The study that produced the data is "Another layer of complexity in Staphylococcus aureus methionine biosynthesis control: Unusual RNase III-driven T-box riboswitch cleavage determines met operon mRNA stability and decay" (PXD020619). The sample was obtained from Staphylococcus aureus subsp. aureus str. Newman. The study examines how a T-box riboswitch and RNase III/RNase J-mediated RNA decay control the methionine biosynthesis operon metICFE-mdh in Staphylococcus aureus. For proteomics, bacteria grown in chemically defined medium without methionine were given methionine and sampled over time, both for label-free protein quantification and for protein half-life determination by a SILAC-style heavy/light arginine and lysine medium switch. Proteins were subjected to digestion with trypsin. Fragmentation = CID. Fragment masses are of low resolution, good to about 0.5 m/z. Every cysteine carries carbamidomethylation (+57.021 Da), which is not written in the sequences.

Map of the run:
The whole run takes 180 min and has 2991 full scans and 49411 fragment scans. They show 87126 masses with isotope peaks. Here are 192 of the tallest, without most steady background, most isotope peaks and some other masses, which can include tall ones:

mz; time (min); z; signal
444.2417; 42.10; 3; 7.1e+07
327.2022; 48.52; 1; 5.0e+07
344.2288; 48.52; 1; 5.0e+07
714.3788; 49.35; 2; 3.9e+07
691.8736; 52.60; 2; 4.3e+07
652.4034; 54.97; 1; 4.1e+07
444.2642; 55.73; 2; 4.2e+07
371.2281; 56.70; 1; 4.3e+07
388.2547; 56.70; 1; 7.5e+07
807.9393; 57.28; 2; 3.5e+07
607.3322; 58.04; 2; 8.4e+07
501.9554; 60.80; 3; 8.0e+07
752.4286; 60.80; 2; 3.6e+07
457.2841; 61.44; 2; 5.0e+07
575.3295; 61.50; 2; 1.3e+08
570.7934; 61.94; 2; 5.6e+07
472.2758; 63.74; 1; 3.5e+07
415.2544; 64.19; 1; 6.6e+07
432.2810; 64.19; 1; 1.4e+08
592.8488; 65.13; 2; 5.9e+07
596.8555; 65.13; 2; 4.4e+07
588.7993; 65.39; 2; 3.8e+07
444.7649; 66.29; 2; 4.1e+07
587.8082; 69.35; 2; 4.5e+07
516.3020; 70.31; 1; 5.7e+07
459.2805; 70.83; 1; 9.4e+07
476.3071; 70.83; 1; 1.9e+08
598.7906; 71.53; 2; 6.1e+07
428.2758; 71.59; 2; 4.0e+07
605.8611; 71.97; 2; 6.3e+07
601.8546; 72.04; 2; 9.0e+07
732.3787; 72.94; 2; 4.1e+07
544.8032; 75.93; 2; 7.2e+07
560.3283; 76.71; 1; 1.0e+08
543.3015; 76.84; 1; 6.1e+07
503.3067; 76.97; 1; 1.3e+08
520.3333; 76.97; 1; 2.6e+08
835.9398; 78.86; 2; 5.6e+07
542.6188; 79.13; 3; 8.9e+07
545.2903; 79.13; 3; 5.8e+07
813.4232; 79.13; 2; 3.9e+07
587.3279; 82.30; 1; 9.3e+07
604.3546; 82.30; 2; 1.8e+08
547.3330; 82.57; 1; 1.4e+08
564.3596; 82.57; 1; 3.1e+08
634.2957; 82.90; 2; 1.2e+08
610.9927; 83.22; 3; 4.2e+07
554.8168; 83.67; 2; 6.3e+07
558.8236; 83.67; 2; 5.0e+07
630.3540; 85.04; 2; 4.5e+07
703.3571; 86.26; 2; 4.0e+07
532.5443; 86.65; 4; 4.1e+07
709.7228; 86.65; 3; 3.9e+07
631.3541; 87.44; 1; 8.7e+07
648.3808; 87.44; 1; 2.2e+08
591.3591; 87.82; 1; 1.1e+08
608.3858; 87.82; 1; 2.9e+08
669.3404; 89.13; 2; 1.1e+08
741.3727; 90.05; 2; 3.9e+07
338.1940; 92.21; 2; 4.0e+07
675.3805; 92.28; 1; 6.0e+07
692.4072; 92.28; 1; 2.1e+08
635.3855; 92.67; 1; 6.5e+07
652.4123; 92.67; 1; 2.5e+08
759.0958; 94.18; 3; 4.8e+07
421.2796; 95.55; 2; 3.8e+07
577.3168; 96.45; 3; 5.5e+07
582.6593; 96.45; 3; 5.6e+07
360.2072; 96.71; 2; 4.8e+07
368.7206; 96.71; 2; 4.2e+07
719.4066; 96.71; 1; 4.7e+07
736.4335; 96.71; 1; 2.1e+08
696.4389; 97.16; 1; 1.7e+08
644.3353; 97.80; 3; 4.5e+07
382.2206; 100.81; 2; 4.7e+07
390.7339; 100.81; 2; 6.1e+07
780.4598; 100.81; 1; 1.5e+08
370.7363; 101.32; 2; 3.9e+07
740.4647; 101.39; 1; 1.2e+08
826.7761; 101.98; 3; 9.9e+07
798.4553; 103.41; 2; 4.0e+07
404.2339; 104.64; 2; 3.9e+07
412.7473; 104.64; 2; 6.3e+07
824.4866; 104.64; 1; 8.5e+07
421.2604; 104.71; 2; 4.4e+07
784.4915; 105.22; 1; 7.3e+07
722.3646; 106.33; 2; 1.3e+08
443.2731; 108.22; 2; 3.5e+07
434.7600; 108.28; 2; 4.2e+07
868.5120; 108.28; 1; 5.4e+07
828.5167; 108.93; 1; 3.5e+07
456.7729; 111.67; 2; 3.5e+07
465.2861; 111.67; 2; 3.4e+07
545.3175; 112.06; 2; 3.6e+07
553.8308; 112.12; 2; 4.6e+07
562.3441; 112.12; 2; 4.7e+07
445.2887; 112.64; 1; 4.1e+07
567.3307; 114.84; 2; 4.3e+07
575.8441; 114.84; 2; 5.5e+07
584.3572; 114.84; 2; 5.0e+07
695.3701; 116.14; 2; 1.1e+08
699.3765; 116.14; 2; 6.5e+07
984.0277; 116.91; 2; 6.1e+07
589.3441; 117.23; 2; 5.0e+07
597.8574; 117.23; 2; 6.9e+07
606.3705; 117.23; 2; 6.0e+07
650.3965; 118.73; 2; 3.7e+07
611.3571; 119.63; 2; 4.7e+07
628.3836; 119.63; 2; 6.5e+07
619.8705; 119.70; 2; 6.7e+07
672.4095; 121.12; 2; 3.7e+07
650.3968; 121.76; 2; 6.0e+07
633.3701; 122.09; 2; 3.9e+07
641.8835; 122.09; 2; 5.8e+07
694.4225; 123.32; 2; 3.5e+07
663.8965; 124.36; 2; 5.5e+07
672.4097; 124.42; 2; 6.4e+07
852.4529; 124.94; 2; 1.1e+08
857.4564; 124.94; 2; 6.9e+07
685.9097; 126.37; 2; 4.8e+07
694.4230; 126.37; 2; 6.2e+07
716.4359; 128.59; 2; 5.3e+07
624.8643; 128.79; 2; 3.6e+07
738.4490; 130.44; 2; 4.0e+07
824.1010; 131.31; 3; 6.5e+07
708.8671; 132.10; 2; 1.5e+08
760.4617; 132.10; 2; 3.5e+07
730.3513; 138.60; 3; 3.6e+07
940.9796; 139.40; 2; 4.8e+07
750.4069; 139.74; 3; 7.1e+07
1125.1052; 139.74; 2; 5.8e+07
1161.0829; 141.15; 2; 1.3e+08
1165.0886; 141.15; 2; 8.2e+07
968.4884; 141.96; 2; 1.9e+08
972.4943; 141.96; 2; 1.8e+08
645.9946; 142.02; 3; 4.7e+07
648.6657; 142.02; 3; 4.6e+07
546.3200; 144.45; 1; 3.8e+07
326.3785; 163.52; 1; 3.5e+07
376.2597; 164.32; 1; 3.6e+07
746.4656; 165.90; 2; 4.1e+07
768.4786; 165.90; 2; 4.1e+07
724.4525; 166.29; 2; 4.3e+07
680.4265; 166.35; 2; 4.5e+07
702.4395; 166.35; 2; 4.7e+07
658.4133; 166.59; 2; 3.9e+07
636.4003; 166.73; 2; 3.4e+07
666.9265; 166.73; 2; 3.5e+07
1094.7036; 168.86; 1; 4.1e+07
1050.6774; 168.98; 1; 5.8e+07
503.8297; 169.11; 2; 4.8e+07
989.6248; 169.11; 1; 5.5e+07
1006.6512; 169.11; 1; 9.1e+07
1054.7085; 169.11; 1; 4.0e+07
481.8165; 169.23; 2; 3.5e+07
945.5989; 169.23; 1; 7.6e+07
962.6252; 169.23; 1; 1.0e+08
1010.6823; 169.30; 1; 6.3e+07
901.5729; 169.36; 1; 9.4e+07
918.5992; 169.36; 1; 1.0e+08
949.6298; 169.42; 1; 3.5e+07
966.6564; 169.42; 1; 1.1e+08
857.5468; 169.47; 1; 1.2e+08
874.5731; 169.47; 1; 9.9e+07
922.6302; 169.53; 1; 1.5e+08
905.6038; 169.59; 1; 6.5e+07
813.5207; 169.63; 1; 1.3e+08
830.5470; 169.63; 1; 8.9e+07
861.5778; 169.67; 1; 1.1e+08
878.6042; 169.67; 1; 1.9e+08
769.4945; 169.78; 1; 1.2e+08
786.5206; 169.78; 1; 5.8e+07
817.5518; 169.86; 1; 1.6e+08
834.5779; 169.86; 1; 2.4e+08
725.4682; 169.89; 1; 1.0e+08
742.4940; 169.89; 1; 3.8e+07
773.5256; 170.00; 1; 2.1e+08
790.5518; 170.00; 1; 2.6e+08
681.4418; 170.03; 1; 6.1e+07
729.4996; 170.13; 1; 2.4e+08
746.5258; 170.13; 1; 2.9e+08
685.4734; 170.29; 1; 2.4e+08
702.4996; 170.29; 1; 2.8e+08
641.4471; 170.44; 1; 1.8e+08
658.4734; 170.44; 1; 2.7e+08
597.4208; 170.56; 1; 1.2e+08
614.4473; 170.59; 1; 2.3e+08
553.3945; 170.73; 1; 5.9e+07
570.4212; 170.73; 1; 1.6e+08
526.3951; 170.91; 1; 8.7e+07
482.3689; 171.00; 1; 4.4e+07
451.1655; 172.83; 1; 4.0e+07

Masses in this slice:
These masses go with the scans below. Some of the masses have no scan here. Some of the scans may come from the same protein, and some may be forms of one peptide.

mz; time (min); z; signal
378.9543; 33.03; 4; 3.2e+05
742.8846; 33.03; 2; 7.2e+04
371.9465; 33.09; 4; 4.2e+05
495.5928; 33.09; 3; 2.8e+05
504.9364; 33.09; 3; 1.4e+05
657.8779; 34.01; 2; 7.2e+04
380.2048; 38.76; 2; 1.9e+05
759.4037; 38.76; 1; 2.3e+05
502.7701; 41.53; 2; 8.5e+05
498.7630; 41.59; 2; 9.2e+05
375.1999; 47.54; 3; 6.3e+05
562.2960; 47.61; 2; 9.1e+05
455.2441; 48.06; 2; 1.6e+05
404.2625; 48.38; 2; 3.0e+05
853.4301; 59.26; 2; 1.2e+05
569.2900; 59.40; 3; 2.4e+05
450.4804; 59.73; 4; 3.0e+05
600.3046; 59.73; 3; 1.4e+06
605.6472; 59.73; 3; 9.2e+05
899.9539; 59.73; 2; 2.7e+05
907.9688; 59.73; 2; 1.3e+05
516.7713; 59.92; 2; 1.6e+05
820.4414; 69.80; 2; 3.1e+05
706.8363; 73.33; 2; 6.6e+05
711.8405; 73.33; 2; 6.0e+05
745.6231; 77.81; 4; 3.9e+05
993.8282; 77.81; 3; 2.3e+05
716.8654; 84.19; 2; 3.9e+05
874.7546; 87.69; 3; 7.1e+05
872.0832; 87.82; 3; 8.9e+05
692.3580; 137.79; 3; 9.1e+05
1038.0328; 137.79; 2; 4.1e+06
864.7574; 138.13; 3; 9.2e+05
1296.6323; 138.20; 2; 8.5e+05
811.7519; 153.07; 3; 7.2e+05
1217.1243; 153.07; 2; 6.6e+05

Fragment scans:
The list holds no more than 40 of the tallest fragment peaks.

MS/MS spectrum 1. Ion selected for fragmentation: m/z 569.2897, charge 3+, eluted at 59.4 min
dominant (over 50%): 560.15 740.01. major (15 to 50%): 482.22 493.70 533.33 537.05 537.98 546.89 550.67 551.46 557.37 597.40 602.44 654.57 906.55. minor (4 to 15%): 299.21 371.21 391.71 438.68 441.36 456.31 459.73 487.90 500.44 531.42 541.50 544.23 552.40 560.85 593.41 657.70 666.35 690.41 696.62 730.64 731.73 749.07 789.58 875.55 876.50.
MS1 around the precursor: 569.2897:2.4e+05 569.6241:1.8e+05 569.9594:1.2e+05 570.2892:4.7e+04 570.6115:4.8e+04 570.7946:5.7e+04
Peaks accounted for:
- 371.21: y3 +VPR
- 500.44: y4 +E
- 597.40: y5 +P
- 654.57: y6 +G
- 391.71: y7(2+) +K
- 456.31: y8(2+) +E
- 537.98: y9(2+) +Y
- 602.44: y10(2+) +E
- 666.35: y11(2+) +Q
- 740.01: y12(2+) +F
- 789.58: y13(2+) +V
- 906.55: b7-H2O
Possible peptides:
1. QVFQEYEKGPEVPR	99%

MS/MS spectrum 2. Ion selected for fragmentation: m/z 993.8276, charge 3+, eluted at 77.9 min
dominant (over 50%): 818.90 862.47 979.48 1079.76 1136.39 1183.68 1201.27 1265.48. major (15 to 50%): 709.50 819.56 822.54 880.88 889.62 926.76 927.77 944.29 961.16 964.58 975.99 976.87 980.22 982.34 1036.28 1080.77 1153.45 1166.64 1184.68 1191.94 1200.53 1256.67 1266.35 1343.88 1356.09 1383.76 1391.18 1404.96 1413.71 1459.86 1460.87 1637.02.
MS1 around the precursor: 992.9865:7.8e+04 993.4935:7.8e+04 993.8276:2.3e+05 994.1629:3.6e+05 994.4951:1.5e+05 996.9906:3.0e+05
Peaks accounted for:
- 926.76: y7
- 1183.68: y9 +PC
- 1383.76: y11 +AE
- 1637.02: y14 +PGV
- 818.90: y14(2+)
- 862.47: y15(2+) +S
- 944.29: y16(2+) +Y
- 979.48: y17(2+) +A
- 1036.28: y18(2+) +L
- 1079.76: y19(2+) +S
- 1136.39: y20(2+) +L
- 1200.53: y21(2+) +E
- 1265.48: y22(2+) +E
- 961.16: y25(3+) +TNK[Label:13C(6)15N(2)]
- 709.50: b6
- 822.54: b7 +L
- 1256.67: b11
- 1343.88: b12 +S
- 1153.45: b21(2+)
- 1356.09: b24(2+) +IYE
- 1166.64: y9-NH3
- 1191.94: y21-H2O(2+)
- 1184.68: y9+i
Possible peptides:
1. VTNK[Label:13C(6)15N(2)]EELSLAYSPGVAEPCK[Label:13C(6)15N(2)]DIYEDK[Label:13C(6)15N(2)]	99%

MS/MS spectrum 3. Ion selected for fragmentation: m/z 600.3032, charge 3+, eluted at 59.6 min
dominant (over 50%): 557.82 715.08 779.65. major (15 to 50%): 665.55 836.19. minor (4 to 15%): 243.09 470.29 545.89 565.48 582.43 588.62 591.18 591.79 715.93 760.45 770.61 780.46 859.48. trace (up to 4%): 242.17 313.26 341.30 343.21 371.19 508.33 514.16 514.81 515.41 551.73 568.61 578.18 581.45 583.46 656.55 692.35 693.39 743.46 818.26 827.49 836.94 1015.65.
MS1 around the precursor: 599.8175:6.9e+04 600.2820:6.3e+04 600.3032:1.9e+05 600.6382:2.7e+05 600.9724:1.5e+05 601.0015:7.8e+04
Peaks accounted for:
- 514.81: y8(2+)
- 565.48: y9(2+) +T
- 665.55: y11(2+) +EA
- 715.08: y12(2+) +V
- 779.65: y13(2+) +E
- 836.19: y14(2+) +L
- 557.82: y14(3+)
- 242.17: b3 +GAL
- 371.19: b4 +E
- 470.29: b5 +V
- 760.45: y6-H2O
- 770.61: y13-H2O(2+)
Possible peptides:
1. GALEVEATHINEEMKK	90%

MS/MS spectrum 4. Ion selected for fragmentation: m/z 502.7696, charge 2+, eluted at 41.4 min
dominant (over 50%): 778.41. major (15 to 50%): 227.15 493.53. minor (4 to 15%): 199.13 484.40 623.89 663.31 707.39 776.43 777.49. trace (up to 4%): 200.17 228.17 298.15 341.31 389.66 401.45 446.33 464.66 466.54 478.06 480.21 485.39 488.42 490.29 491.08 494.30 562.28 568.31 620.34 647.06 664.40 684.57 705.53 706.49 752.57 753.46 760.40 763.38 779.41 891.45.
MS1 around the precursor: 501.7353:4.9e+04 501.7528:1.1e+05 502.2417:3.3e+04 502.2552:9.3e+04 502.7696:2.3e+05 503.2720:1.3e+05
Peaks accounted for:
- 620.34: y5
- 707.39: y6 +S
- 778.41: y7 +A
- 389.66: y7(2+)
- 891.45: y8 +I
- 227.15: b2 +II
- 298.15: b3 +A
- 760.40: y7-H2O
- 199.13: a2
- 493.53: parent-H2O(2+)
Possible peptides:
1. IIASCSFAK[Label:13C(6)15N(2)]	99%

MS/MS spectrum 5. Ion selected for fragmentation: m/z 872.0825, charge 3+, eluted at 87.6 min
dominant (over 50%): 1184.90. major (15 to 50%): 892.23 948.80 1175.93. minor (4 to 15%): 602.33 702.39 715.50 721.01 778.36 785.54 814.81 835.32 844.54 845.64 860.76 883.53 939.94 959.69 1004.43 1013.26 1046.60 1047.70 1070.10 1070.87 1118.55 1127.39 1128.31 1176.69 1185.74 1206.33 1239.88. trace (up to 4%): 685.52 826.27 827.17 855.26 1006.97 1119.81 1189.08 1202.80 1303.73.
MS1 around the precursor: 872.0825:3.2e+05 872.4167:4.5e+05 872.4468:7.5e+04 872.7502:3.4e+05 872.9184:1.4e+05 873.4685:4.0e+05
Peaks accounted for:
- 602.33: y7
- 715.50: y8 +L
- 844.54: y9 +E
- 959.69: y10 +D
- 1046.60: y11 +S
- 1202.80: y13 +GV
- 1303.73: y14 +T
- 721.01: y15(2+) +H
- 778.36: y16(2+) +D
- 892.23: y18(2+) +NI
- 948.80: y19(2+) +I
- 1013.26: y20(2+) +E
- 1070.10: y21(2+) +N
- 1127.39: y22(2+) +N
- 1184.90: y23(2+) +D
- 1006.97: b18(2+)
- 1206.33: b23(2+)
- 702.39: b6-NH3
- 1175.93: y23-H2O(2+) or y23-NH3(2+)
- 1047.70: y11+i
Possible peptides:
1. FVDNNEINIDHTGVSDELGGQGVGK	99%

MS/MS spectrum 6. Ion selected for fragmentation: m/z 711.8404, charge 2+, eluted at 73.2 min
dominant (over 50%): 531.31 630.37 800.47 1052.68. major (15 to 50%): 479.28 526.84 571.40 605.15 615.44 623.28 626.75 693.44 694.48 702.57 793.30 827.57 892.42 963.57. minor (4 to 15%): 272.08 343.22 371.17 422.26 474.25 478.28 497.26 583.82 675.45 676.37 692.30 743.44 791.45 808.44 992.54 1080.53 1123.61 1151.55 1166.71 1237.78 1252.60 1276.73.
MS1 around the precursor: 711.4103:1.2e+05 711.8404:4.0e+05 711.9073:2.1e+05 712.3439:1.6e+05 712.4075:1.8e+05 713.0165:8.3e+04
Peaks accounted for:
- 343.22: y3 +ASR[Label:13C(6)15N(4)]
- 474.25: y4 +M
- 531.31: y5 +G
- 630.37: y6 +V
- 743.44: y7 +I
- 800.47: y8 +G
- 963.57: y9 +Y
- 1123.61: y10 +C
- 1252.60: y11 +E
- 626.75: y11(2+)
- 676.37: y12(2+) +V
- 623.28: b5
- 793.30: b7 +GI
- 892.42: b8 +V
- 1080.53: b10 +GM
- 1151.55: b11 +A
- 605.15: b5-H2O
Possible peptides:
1. AVECYGIVGMASR[Label:13C(6)15N(4)]	99%

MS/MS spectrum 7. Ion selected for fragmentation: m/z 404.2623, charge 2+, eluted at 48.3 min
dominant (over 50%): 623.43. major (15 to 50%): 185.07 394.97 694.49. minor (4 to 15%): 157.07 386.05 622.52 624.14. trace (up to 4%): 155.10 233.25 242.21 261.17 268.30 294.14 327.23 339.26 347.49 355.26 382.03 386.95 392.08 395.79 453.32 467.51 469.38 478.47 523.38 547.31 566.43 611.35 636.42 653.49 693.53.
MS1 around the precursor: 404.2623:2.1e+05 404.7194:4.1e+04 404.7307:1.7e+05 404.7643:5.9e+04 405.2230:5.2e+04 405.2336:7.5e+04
Peaks accounted for:
- 453.32: y4
- 623.43: y6 +GL
- 694.49: y7 +A
- 185.07: b2 +IA
- 653.49: b7
- 157.07: a2
- 394.97: parent-H2O(2+)
Possible peptides:
1. IAGLNAIK[Label:13C(6)15N(2)]	99%

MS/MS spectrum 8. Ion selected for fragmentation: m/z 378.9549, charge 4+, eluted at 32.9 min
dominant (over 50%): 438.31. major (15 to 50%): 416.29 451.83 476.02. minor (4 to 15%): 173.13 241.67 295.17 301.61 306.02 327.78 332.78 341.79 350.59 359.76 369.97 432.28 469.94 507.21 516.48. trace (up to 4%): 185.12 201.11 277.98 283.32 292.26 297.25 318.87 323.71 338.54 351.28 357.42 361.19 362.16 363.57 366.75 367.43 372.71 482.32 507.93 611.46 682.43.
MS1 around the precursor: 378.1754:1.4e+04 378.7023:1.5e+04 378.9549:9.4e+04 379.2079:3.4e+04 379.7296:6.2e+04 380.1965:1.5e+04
Peaks accounted for:
- 185.12: y1 +R[Label:13C(6)15N(4)]
- 359.76: y5(2+)
- 416.29: y6(2+) +L
- 451.83: y7(2+) +A
- 516.48: y8(2+) +E
- 438.31: y10(3+) +R[Label:13C(6)15N(4)]D
- 476.02: y11(3+) +L
- 201.11: b2 +SL
- 367.43: b3 +R[Label:13C(6)15N(4)]
- 482.32: b4 +D
- 611.46: b5 +E
- 682.43: b6 +A
- 341.79: b6(2+)
- 432.28: y10-H2O(3+)
- 173.13: a2
Possible peptides:
1. SLR[Label:13C(6)15N(4)]DEALEMHK[Label:13C(6)15N(2)]R[Label:13C(6)15N(4)]	99%

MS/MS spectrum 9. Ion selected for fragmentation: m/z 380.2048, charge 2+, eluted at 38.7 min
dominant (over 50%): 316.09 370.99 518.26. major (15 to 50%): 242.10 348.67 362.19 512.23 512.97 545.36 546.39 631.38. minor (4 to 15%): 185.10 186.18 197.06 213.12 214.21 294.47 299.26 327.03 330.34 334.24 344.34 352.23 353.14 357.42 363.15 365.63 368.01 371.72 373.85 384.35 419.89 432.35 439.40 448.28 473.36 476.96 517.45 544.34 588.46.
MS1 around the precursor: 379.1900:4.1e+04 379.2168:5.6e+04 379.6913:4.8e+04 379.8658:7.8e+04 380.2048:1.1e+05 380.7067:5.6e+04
Peaks accounted for:
- 185.10: y1 +R[Label:13C(6)15N(4)]
- 518.26: y4 +FEG
- 631.38: y5 +I
- 316.09: y5(2+)
- 353.14: y3-H2O
- 214.21: a3
- 242.10: y2 or b3
- 370.99: parent-H2O(2+)
Possible peptides:
1. GAIFEGR[Label:13C(6)15N(4)]	99%

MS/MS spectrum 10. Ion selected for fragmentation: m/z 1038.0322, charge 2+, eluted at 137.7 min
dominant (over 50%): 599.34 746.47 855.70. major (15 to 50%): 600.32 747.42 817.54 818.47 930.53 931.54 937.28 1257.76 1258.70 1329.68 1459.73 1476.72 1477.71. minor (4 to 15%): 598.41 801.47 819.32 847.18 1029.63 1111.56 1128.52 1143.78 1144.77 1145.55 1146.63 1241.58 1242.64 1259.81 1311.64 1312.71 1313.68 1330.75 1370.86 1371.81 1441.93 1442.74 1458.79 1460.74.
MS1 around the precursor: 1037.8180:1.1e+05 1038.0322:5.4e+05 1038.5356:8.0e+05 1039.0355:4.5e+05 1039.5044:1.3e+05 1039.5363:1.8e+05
Peaks accounted for:
- 599.34: y5
- 746.47: y6 +F
- 817.54: y7 +A
- 930.53: y8 +L
- 1143.78: y10 +NV
- 1257.76: y11 +N
- 1370.86: y12 +I
- 855.70: y15(2+) +PNQ
- 937.28: y16(2+) +Y
- 1145.55: b10
- 1258.70: b11 +L
- 1329.68: b12 +A
- 1476.72: b13 +F
- 801.47: b7-NH3
- 1128.52: b10-NH3
- 1241.58: b11-NH3
- 1311.64: b12-H2O
- 1312.71: b12-NH3
- 1458.79: b13-H2O
- 1459.73: b13-NH3
- 600.32: y5+i
- 747.42: y6+i
- 931.54: y8+i
- 1144.77: y10+i
- 1146.63: b10+i
- 1242.64: b11-NH3+i
- 1259.81: b11+i
- 1313.68: b12-NH3+i
- 1330.75: b12+i
- 1371.81: y12+i
- 1460.74: b13-NH3+i
- 1477.71: b13+i
Possible peptides:
1. SDYPNQINNVLAFPGIFR[Label:13C(6)15N(4)]	99%

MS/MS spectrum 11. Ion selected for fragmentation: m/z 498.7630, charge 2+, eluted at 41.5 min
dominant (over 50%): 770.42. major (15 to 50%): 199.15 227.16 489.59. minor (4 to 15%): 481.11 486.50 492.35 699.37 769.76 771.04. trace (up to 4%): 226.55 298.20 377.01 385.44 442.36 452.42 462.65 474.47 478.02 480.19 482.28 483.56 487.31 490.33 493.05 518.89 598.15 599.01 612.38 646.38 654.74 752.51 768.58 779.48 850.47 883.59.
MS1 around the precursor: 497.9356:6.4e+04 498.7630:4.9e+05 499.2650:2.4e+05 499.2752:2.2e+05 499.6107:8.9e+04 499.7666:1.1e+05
Compared with scan 4, the neutral mass is about 8.01 Da lighter. The peaks in common include scan 4's b2 and b3. Moved by the same mass: scan 4's y5 to 612.38, y6 to 699.37, y7 to 770.42, y8 to 883.59.
Peaks accounted for:
- 452.42: y4
- 612.38: y5 +C
- 699.37: y6 +S
- 770.42: y7 +A
- 883.59: y8 +I
- 442.36: y8(2+)
- 227.16: b2 +II
- 298.20: b3 +A
- 199.15: a2
- 489.59: parent-H2O(2+)
Possible peptides:
1. IIASCSFAK	99%

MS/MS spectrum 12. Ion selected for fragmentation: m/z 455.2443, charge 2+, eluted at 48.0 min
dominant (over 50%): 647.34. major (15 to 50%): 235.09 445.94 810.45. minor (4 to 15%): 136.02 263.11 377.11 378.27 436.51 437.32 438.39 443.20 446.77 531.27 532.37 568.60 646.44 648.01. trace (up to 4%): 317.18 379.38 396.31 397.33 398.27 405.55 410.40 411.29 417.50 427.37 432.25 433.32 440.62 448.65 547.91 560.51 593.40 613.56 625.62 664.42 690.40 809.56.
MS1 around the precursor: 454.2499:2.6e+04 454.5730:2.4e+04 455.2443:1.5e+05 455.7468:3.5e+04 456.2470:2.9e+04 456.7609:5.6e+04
Peaks accounted for:
- 532.37: y4
- 647.34: y5 +D
- 810.45: y6 +Y
- 263.11: b2 +VY
- 235.09: a2
- 445.94: parent-H2O(2+)
- 136.02: Y immonium
Possible peptides:
1. VYDYTIK[Label:13C(6)15N(2)]	90%

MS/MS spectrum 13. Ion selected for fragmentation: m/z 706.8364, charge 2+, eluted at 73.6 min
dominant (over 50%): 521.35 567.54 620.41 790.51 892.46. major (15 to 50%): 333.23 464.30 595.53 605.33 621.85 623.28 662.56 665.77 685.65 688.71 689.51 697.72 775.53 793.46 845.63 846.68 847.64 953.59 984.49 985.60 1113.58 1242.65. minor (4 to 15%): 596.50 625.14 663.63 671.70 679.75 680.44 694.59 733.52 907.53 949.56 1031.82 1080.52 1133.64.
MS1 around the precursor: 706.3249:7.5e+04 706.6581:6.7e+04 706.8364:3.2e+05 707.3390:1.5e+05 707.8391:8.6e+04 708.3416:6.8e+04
Compared with scan 6, this peptide measures about 10.01 Da lighter. Recurring here: that scan's b5, b7, b8 and b10. Shifted by that mass: scan 6's y3 to 333.23, y4 to 464.30, y5 to 521.35, y6 to 620.41, y7 to 733.52.
Peaks accounted for:
- 333.23: y3 +ASR
- 464.30: y4 +M
- 521.35: y5 +G
- 620.41: y6 +V
- 733.52: y7 +I
- 790.51: y8 +G
- 953.59: y9 +Y
- 1113.58: y10 +C
- 1242.65: y11 +E
- 621.85: y11(2+)
- 623.28: b5
- 680.44: b6 +G
- 793.46: b7 +I
- 892.46: b8 +V
- 949.56: b9 +G
- 1080.52: b10 +M
- 662.56: y12-H2O(2+)
- 605.33: b5-H2O
- 1133.64: b11-H2O
- 697.72: parent-H2O(2+)
Possible peptides:
1. AVECYGIVGMASR	99%

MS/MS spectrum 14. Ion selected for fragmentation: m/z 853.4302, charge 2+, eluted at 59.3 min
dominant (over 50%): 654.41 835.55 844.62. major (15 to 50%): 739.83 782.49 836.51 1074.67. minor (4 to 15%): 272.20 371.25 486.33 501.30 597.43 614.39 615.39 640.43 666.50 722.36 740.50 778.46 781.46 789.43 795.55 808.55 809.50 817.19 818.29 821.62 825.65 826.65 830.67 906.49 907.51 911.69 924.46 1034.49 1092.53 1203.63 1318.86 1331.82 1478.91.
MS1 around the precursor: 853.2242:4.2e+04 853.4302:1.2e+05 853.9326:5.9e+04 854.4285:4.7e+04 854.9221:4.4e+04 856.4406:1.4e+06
Same neutral mass as scan 1, at another charge and at about the same time. Shared peaks include that scan's y3, y5, y6, y11(2+), y12(2+) and y13(2+).
Peaks accounted for:
- 272.20: y2 +PR
- 371.25: y3 +V
- 597.43: y5 +PE
- 654.41: y6 +G
- 782.49: y7 +K
- 911.69: y8 +E
- 1074.67: y9 +Y
- 1203.63: y10 +E
- 1331.82: y11 +Q
- 666.50: y11(2+)
- 1478.91: y12 +F
- 739.83: y12(2+)
- 789.43: y13(2+) +V
- 795.55: b6
- 924.46: b7 +E
- 486.33: b4-NH3
- 614.39: b5-H2O
- 615.39: b5-NH3
- 778.46: b6-NH3
- 906.49: b7-H2O
- 907.51: b7-NH3
- 1034.49: b8-H2O
- 1092.53: b9-NH3
- 844.62: parent-H2O(2+)
Possible peptides:
1. QVFQEYEKGPEVPR	99%

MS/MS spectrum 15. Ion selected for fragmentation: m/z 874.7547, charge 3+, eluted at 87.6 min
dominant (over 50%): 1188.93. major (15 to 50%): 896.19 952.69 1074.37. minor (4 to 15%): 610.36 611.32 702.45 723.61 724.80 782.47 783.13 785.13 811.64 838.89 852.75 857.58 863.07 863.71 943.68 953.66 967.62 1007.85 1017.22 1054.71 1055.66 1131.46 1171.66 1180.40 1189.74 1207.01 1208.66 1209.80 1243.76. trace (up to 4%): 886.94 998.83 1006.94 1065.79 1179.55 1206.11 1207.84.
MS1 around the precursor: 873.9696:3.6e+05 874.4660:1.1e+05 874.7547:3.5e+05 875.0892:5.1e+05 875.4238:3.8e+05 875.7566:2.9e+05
Relative to scan 5, this peptide measures about 8.02 Da heavier. The peaks in common include scan 5's b23(2+). Moved by the same mass: that scan's y7 to 610.36, y8 to 723.61, y9 to 852.75, y10 to 967.62, y11 to 1054.71.
Peaks accounted for:
- 610.36: y7
- 723.61: y8 +L
- 852.75: y9 +E
- 967.62: y10 +D
- 1054.71: y11 +S
- 782.47: y16(2+)
- 896.19: y18(2+) +NI
- 952.69: y19(2+) +I
- 1017.22: y20(2+) +E
- 1074.37: y21(2+) +N
- 1131.46: y22(2+) +N
- 1188.93: y23(2+) +D
- 785.13: b14(2+)
- 1206.11: b23(2+)
- 943.68: y19-H2O(2+)
- 702.45: b6-NH3
- 611.32: y7+i
- 724.80: y8+i
- 1055.66: y11+i
Possible peptides:
1. FVDNNEINIDHTGVSDELGGQGVGK[Label:13C(6)15N(2)]	99%

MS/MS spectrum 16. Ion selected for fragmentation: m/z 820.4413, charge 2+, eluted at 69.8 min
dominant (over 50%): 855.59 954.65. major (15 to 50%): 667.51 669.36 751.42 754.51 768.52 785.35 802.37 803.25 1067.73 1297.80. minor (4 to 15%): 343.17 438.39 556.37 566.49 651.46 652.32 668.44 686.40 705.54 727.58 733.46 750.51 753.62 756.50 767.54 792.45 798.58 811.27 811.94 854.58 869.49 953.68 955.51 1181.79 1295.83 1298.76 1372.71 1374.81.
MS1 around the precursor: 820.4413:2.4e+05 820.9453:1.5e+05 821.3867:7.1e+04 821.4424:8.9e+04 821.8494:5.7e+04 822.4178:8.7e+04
Peaks accounted for:
- 438.39: y4
- 566.49: y5 +Q
- 667.51: y6 +T
- 754.51: y7 +S
- 855.59: y8 +T
- 954.65: y9 +V
- 1067.73: y10 +L
- 1181.79: y11 +N
- 1295.83: y12 +N
- 705.54: y13(2+) +N
- 686.40: b6
- 785.35: b7 +V
- 1372.71: b13
- 556.37: b5-NH3
- 669.36: b6-NH3
- 768.52: b7-NH3
- 869.49: b8-NH3
Possible peptides:
1. TENNNLVTSTQGIIK[Label:13C(6)15N(2)]	99%

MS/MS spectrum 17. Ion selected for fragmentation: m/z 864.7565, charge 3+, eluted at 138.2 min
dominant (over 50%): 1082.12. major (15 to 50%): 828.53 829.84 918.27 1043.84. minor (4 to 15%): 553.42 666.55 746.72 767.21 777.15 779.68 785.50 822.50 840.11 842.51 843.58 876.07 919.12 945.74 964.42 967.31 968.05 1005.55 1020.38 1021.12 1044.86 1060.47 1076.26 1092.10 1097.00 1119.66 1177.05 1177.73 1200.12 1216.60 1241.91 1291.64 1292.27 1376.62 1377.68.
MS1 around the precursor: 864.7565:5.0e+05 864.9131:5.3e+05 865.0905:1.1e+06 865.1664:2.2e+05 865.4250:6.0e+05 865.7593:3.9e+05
Peaks accounted for:
- 553.42: y5
- 666.55: y6 +I
- 779.68: y7 +I
- 1005.55: y9 +PE
- 1119.66: y10 +N
- 1216.60: y11 +P
- 767.21: y14(2+) +MAN
- 876.07: y16(2+) +FA
- 842.51: b8
- 1060.47: b10 +FA
- 1376.62: b13 +MAN
- 964.42: b18(2+)
- 785.50: b15-H2O(2+)
- 843.58: b8+i
- 1377.68: b13+i
Possible peptides:
1. SMADNPIIFAMANPNPEIIPDDAK[Label:13C(6)15N(2)]	90%

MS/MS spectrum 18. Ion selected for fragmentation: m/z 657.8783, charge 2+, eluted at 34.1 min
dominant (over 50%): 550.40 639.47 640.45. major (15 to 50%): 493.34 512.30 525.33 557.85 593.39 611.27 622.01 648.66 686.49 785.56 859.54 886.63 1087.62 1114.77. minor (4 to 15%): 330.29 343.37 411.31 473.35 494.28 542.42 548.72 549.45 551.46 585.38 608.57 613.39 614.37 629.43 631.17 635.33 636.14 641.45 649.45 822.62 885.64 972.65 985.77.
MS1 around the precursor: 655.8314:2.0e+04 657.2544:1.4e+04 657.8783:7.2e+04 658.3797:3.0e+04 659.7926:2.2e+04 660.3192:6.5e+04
Peaks accounted for:
- 493.34: y5
- 550.40: y6 +G
- 686.49: y7 +K[Label:13C(6)15N(2)]
- 785.56: y8 +V
- 886.63: y9 +T
- 985.77: y10 +V
- 1114.77: y11 +E
- 557.85: y11(2+)
- 330.29: b3 +TVE
- 629.43: b6 +VTV
- 822.62: b8 +K[Label:13C(6)15N(2)]G
- 411.31: b4-H2O
- 512.30: b5-H2O
- 648.66: parent-H2O(2+)
- 494.28: y5+i
- 551.46: y6+i
Possible peptides:
1. TVEVTVK[Label:13C(6)15N(2)]GPGPGR[Label:13C(6)15N(4)]	99%

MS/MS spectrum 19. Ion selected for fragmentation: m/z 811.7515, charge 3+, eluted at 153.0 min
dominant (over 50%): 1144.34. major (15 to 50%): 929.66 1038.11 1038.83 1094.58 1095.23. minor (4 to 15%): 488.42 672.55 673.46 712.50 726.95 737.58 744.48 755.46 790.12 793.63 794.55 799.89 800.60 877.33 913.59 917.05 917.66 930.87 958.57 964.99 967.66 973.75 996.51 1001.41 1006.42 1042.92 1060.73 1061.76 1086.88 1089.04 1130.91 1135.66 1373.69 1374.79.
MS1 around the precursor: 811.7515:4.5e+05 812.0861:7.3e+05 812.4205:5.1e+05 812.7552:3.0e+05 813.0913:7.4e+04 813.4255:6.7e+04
Peaks accounted for:
- 488.42: y4
- 672.55: y6 +AI
- 800.60: y7 +Q
- 929.66: y8 +E
- 755.46: b7
- 913.59: b9 +SA
- 1060.73: b10 +F
- 917.05: b17(2+)
- 973.75: b18(2+) +I
- 1038.11: b19(2+) +E
- 1094.58: b20(2+) +L
- 1144.34: b21(2+) +V
- 737.58: b7-H2O
- 673.46: y6+i
- 1061.76: b10+i
Possible peptides:
1. IAVNDELSAFEDSIEQAIELVK	90%

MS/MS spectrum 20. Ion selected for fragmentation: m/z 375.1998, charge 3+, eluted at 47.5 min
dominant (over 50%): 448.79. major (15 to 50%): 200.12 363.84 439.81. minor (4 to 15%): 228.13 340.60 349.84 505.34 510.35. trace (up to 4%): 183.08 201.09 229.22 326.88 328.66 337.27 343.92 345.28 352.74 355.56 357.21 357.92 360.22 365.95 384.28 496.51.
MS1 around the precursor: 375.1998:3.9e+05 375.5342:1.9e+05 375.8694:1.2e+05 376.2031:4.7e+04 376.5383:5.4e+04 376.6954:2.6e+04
Peaks accounted for:
- 326.88: y6(2+)
- 384.28: y7(2+) +N[Deamidated]
- 448.79: y8(2+) +E
- 505.34: y9(2+) +I
- 228.13: b2 +NI
- 357.21: b3 +E
- 439.81: y8-H2O(2+)
- 200.12: a2
Possible peptides:
1. NIEN[Deamidated]GVAHIR	95%

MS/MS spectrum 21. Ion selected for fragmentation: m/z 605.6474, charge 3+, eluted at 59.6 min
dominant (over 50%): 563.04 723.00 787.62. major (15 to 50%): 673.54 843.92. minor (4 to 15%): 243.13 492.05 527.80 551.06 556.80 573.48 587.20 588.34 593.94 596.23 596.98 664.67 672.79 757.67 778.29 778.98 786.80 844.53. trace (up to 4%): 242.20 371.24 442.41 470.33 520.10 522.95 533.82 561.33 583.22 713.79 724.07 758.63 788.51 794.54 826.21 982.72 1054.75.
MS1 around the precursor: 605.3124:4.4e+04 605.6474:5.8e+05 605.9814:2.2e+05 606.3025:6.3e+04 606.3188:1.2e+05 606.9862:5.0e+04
Relative to scan 3, the neutral mass is about 16.03 Da heavier. Recurring here: scan 3's b3, b4 and b5. Shifted by that mass, divided by the ion's charge: scan 3's y8(2+) to 522.95, y9(2+) to 573.48, y11(2+) to 673.54, y12(2+) to 723.00, y13(2+) to 787.62.
Peaks accounted for:
- 794.54: y6
- 522.95: y8(2+) +HI
- 573.48: y9(2+) +T
- 673.54: y11(2+) +EA
- 723.00: y12(2+) +V
- 787.62: y13(2+) +E
- 843.92: y14(2+) +L
- 563.04: y14(3+)
- 242.20: b3 +GAL
- 371.24: b4 +E
- 470.33: b5 +V
- 778.29: y13-H2O(2+)
Possible peptides:
1. GALEVEATHINEEMK[Label:13C(6)15N(2)]K[Label:13C(6)15N(2)]	99%

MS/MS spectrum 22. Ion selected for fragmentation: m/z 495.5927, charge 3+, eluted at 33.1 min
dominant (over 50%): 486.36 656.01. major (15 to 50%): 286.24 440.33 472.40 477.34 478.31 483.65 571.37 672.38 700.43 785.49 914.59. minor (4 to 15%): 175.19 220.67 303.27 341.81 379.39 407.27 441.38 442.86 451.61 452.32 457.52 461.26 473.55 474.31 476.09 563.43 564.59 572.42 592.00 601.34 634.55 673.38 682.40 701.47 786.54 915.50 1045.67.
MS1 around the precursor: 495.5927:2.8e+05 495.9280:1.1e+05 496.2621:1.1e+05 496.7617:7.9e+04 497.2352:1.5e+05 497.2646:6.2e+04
Peaks accounted for:
- 175.19: y1 +R
- 303.27: y2 +K
- 440.33: y3 +H
- 220.67: y3(2+)
- 571.37: y4 +M
- 700.43: y5 +E
- 407.27: y6(2+) +L
- 442.86: y7(2+) +A
- 472.40: b4
- 601.34: b5 +E
- 672.38: b6 +A
- 785.49: b7 +L
- 914.59: b8 +E
- 1045.67: b9 +M
- 592.00: b10(2+) +H
- 656.01: b11(2+) +K
- 682.40: y5-H2O
- 286.24: y2-NH3 or y4(2+)
- 441.38: y3+i
- 572.42: y4+i
- 673.38: b6+i
- 701.47: y5+i
- 786.54: b7+i
- 915.50: b8+i
Possible peptides:
1. SLRDEALEMHKR	99%

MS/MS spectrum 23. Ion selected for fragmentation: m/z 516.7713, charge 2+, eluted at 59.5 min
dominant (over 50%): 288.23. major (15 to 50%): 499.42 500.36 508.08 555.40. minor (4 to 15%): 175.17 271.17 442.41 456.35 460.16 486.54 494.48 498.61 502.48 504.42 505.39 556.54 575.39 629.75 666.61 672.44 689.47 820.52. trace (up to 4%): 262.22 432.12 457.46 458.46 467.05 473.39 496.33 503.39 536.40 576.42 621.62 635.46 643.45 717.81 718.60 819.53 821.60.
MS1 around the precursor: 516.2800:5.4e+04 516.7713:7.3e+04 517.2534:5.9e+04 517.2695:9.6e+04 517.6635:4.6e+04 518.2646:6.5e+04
Peaks accounted for:
- 442.41: y4
- 555.40: y5 +L
- 460.16: b4-H2O
- 508.08: parent-H2O(2+)
- 556.54: y5+i
Possible peptides:
1. YDAQLSLGR[Label:13C(6)15N(4)]	45%
2. ESFNPPTLK	10%
3. something else	45%
The fragments do not clearly separate these candidates.

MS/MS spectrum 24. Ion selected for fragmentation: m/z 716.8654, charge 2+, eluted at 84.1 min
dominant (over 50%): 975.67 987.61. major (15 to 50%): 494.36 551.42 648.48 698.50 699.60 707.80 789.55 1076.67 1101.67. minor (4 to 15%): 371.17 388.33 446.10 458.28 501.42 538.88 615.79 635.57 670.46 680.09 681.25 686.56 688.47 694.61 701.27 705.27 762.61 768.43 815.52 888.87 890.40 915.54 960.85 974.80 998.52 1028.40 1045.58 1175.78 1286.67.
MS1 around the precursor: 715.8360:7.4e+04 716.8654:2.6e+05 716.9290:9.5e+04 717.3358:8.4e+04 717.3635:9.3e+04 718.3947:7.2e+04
Peaks accounted for:
- 388.33: y3 +QLK
- 501.42: y4 +I
- 648.48: y5 +F
- 762.61: y6 +N
- 987.61: y8 +PQ
- 494.36: y8(2+)
- 1101.67: y9 +N
- 551.42: y9(2+)
- 1045.58: b9
- 1286.67: b11 +QL
- 768.43: b7-NH3
- 446.10: b4 or y7(2+)
- 707.80: parent-H2O(2+)
Possible peptides:
1. AMENPQNFIQLK	99%

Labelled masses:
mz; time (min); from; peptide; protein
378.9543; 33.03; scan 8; SLR[Label:13C(6)15N(4)]DEALEMHK[Label:13C(6)15N(2)]R[Label:13C(6)15N(4)]; maeB
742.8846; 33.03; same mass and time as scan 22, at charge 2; SLRDEALEMHKR; maeB
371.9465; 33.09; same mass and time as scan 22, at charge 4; SLRDEALEMHKR; maeB
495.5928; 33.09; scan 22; SLRDEALEMHKR; maeB
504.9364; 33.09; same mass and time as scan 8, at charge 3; SLR[Label:13C(6)15N(4)]DEALEMHK[Label:13C(6)15N(2)]R[Label:13C(6)15N(4)]; maeB
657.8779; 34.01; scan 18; TVEVTVK[Label:13C(6)15N(2)]GPGPGR[Label:13C(6)15N(4)]; rpsK
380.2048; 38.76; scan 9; GAIFEGR[Label:13C(6)15N(4)]; maeB
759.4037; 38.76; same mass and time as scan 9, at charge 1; GAIFEGR[Label:13C(6)15N(4)]; maeB
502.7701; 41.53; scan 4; IIASCSFAK[Label:13C(6)15N(2)]; Acetyltransferase, GNAT family protein (A0A0H3KAG0)
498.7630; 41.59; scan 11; IIASCSFAK; Acetyltransferase, GNAT family protein (A0A0H3KAG0)
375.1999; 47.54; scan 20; NIEN[Deamidated]GVAHIR; rpsK
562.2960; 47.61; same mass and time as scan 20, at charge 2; NIEN[Deamidated]GVAHIR; rpsK
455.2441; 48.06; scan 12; VYDYTIK[Label:13C(6)15N(2)]; maeB
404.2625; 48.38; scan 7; IAGLNAIK[Label:13C(6)15N(2)]; rpe
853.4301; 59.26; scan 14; QVFQEYEKGPEVPR; rsmH
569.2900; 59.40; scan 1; QVFQEYEKGPEVPR; rsmH
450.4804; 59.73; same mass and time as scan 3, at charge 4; GALEVEATHINEEMKK; maeB
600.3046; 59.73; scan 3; GALEVEATHINEEMKK; maeB
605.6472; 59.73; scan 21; GALEVEATHINEEMK[Label:13C(6)15N(2)]K[Label:13C(6)15N(2)]; maeB
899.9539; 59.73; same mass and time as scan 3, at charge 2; GALEVEATHINEEMKK; maeB
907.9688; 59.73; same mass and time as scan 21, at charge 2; GALEVEATHINEEMK[Label:13C(6)15N(2)]K[Label:13C(6)15N(2)]; maeB
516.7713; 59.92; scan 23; YDAQLSLGR[Label:13C(6)15N(4)] (only a guess); topB, if the peptide is right
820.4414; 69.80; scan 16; TENNNLVTSTQGIIK[Label:13C(6)15N(2)]; gluD
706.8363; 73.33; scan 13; AVECYGIVGMASR; Uncharacterized protein (A0A0H3KCE0)
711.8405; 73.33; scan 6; AVECYGIVGMASR[Label:13C(6)15N(4)]; Uncharacterized protein (A0A0H3KCE0)
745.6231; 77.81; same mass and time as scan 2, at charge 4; VTNK[Label:13C(6)15N(2)]EELSLAYSPGVAEPCK[Label:13C(6)15N(2)]DIYEDK[Label:13C(6)15N(2)]; maeB
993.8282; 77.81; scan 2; VTNK[Label:13C(6)15N(2)]EELSLAYSPGVAEPCK[Label:13C(6)15N(2)]DIYEDK[Label:13C(6)15N(2)]; maeB
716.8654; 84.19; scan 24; AMENPQNFIQLK; topB
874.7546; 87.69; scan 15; FVDNNEINIDHTGVSDELGGQGVGK[Label:13C(6)15N(2)]; Acetyltransferase, GNAT family protein (A0A0H3KAG0)
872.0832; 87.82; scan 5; FVDNNEINIDHTGVSDELGGQGVGK; Acetyltransferase, GNAT family protein (A0A0H3KAG0)
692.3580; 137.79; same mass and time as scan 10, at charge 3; SDYPNQINNVLAFPGIFR[Label:13C(6)15N(4)]; maeB
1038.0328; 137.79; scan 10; SDYPNQINNVLAFPGIFR[Label:13C(6)15N(4)]; maeB
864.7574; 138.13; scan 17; SMADNPIIFAMANPNPEIIPDDAK[Label:13C(6)15N(2)]; maeB
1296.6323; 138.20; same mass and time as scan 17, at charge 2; SMADNPIIFAMANPNPEIIPDDAK[Label:13C(6)15N(2)]; maeB
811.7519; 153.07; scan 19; IAVNDELSAFEDSIEQAIELVK; rsmH
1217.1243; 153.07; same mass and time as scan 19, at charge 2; IAVNDELSAFEDSIEQAIELVK; rsmH

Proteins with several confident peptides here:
- Scans 1, 14 and 19: 2 peptides of Ribosomal RNA small subunit methyltransferase H (rsmH, A6QG79). These scans cover residues 211-232 and 252-265 of its 311 residues.
- Scans 2, 3, 8, 9, 10, 12, 17, 21 and 22: 7 peptides of NADP-dependent malic enzyme, malate dehydrogenase (maeB, A0A0H3K8Z1). These scans cover residues 2-13, 26-51, 54-60, 218-224, 274-297 and 309-342 of its 409 residues.
- Scans 4, 5, 11 and 15: 2 peptides of Acetyltransferase, GNAT family protein (NWMN_2419, A0A0H3KAG0). These scans cover residues 33-57 and 74-82 of its 97 residues.
- Scans 18 and 20: 2 peptides of Small ribosomal subunit protein uS11 (rpsK, A6QJ67). These scans cover residues 15-24 and 81-93 of its 129 residues.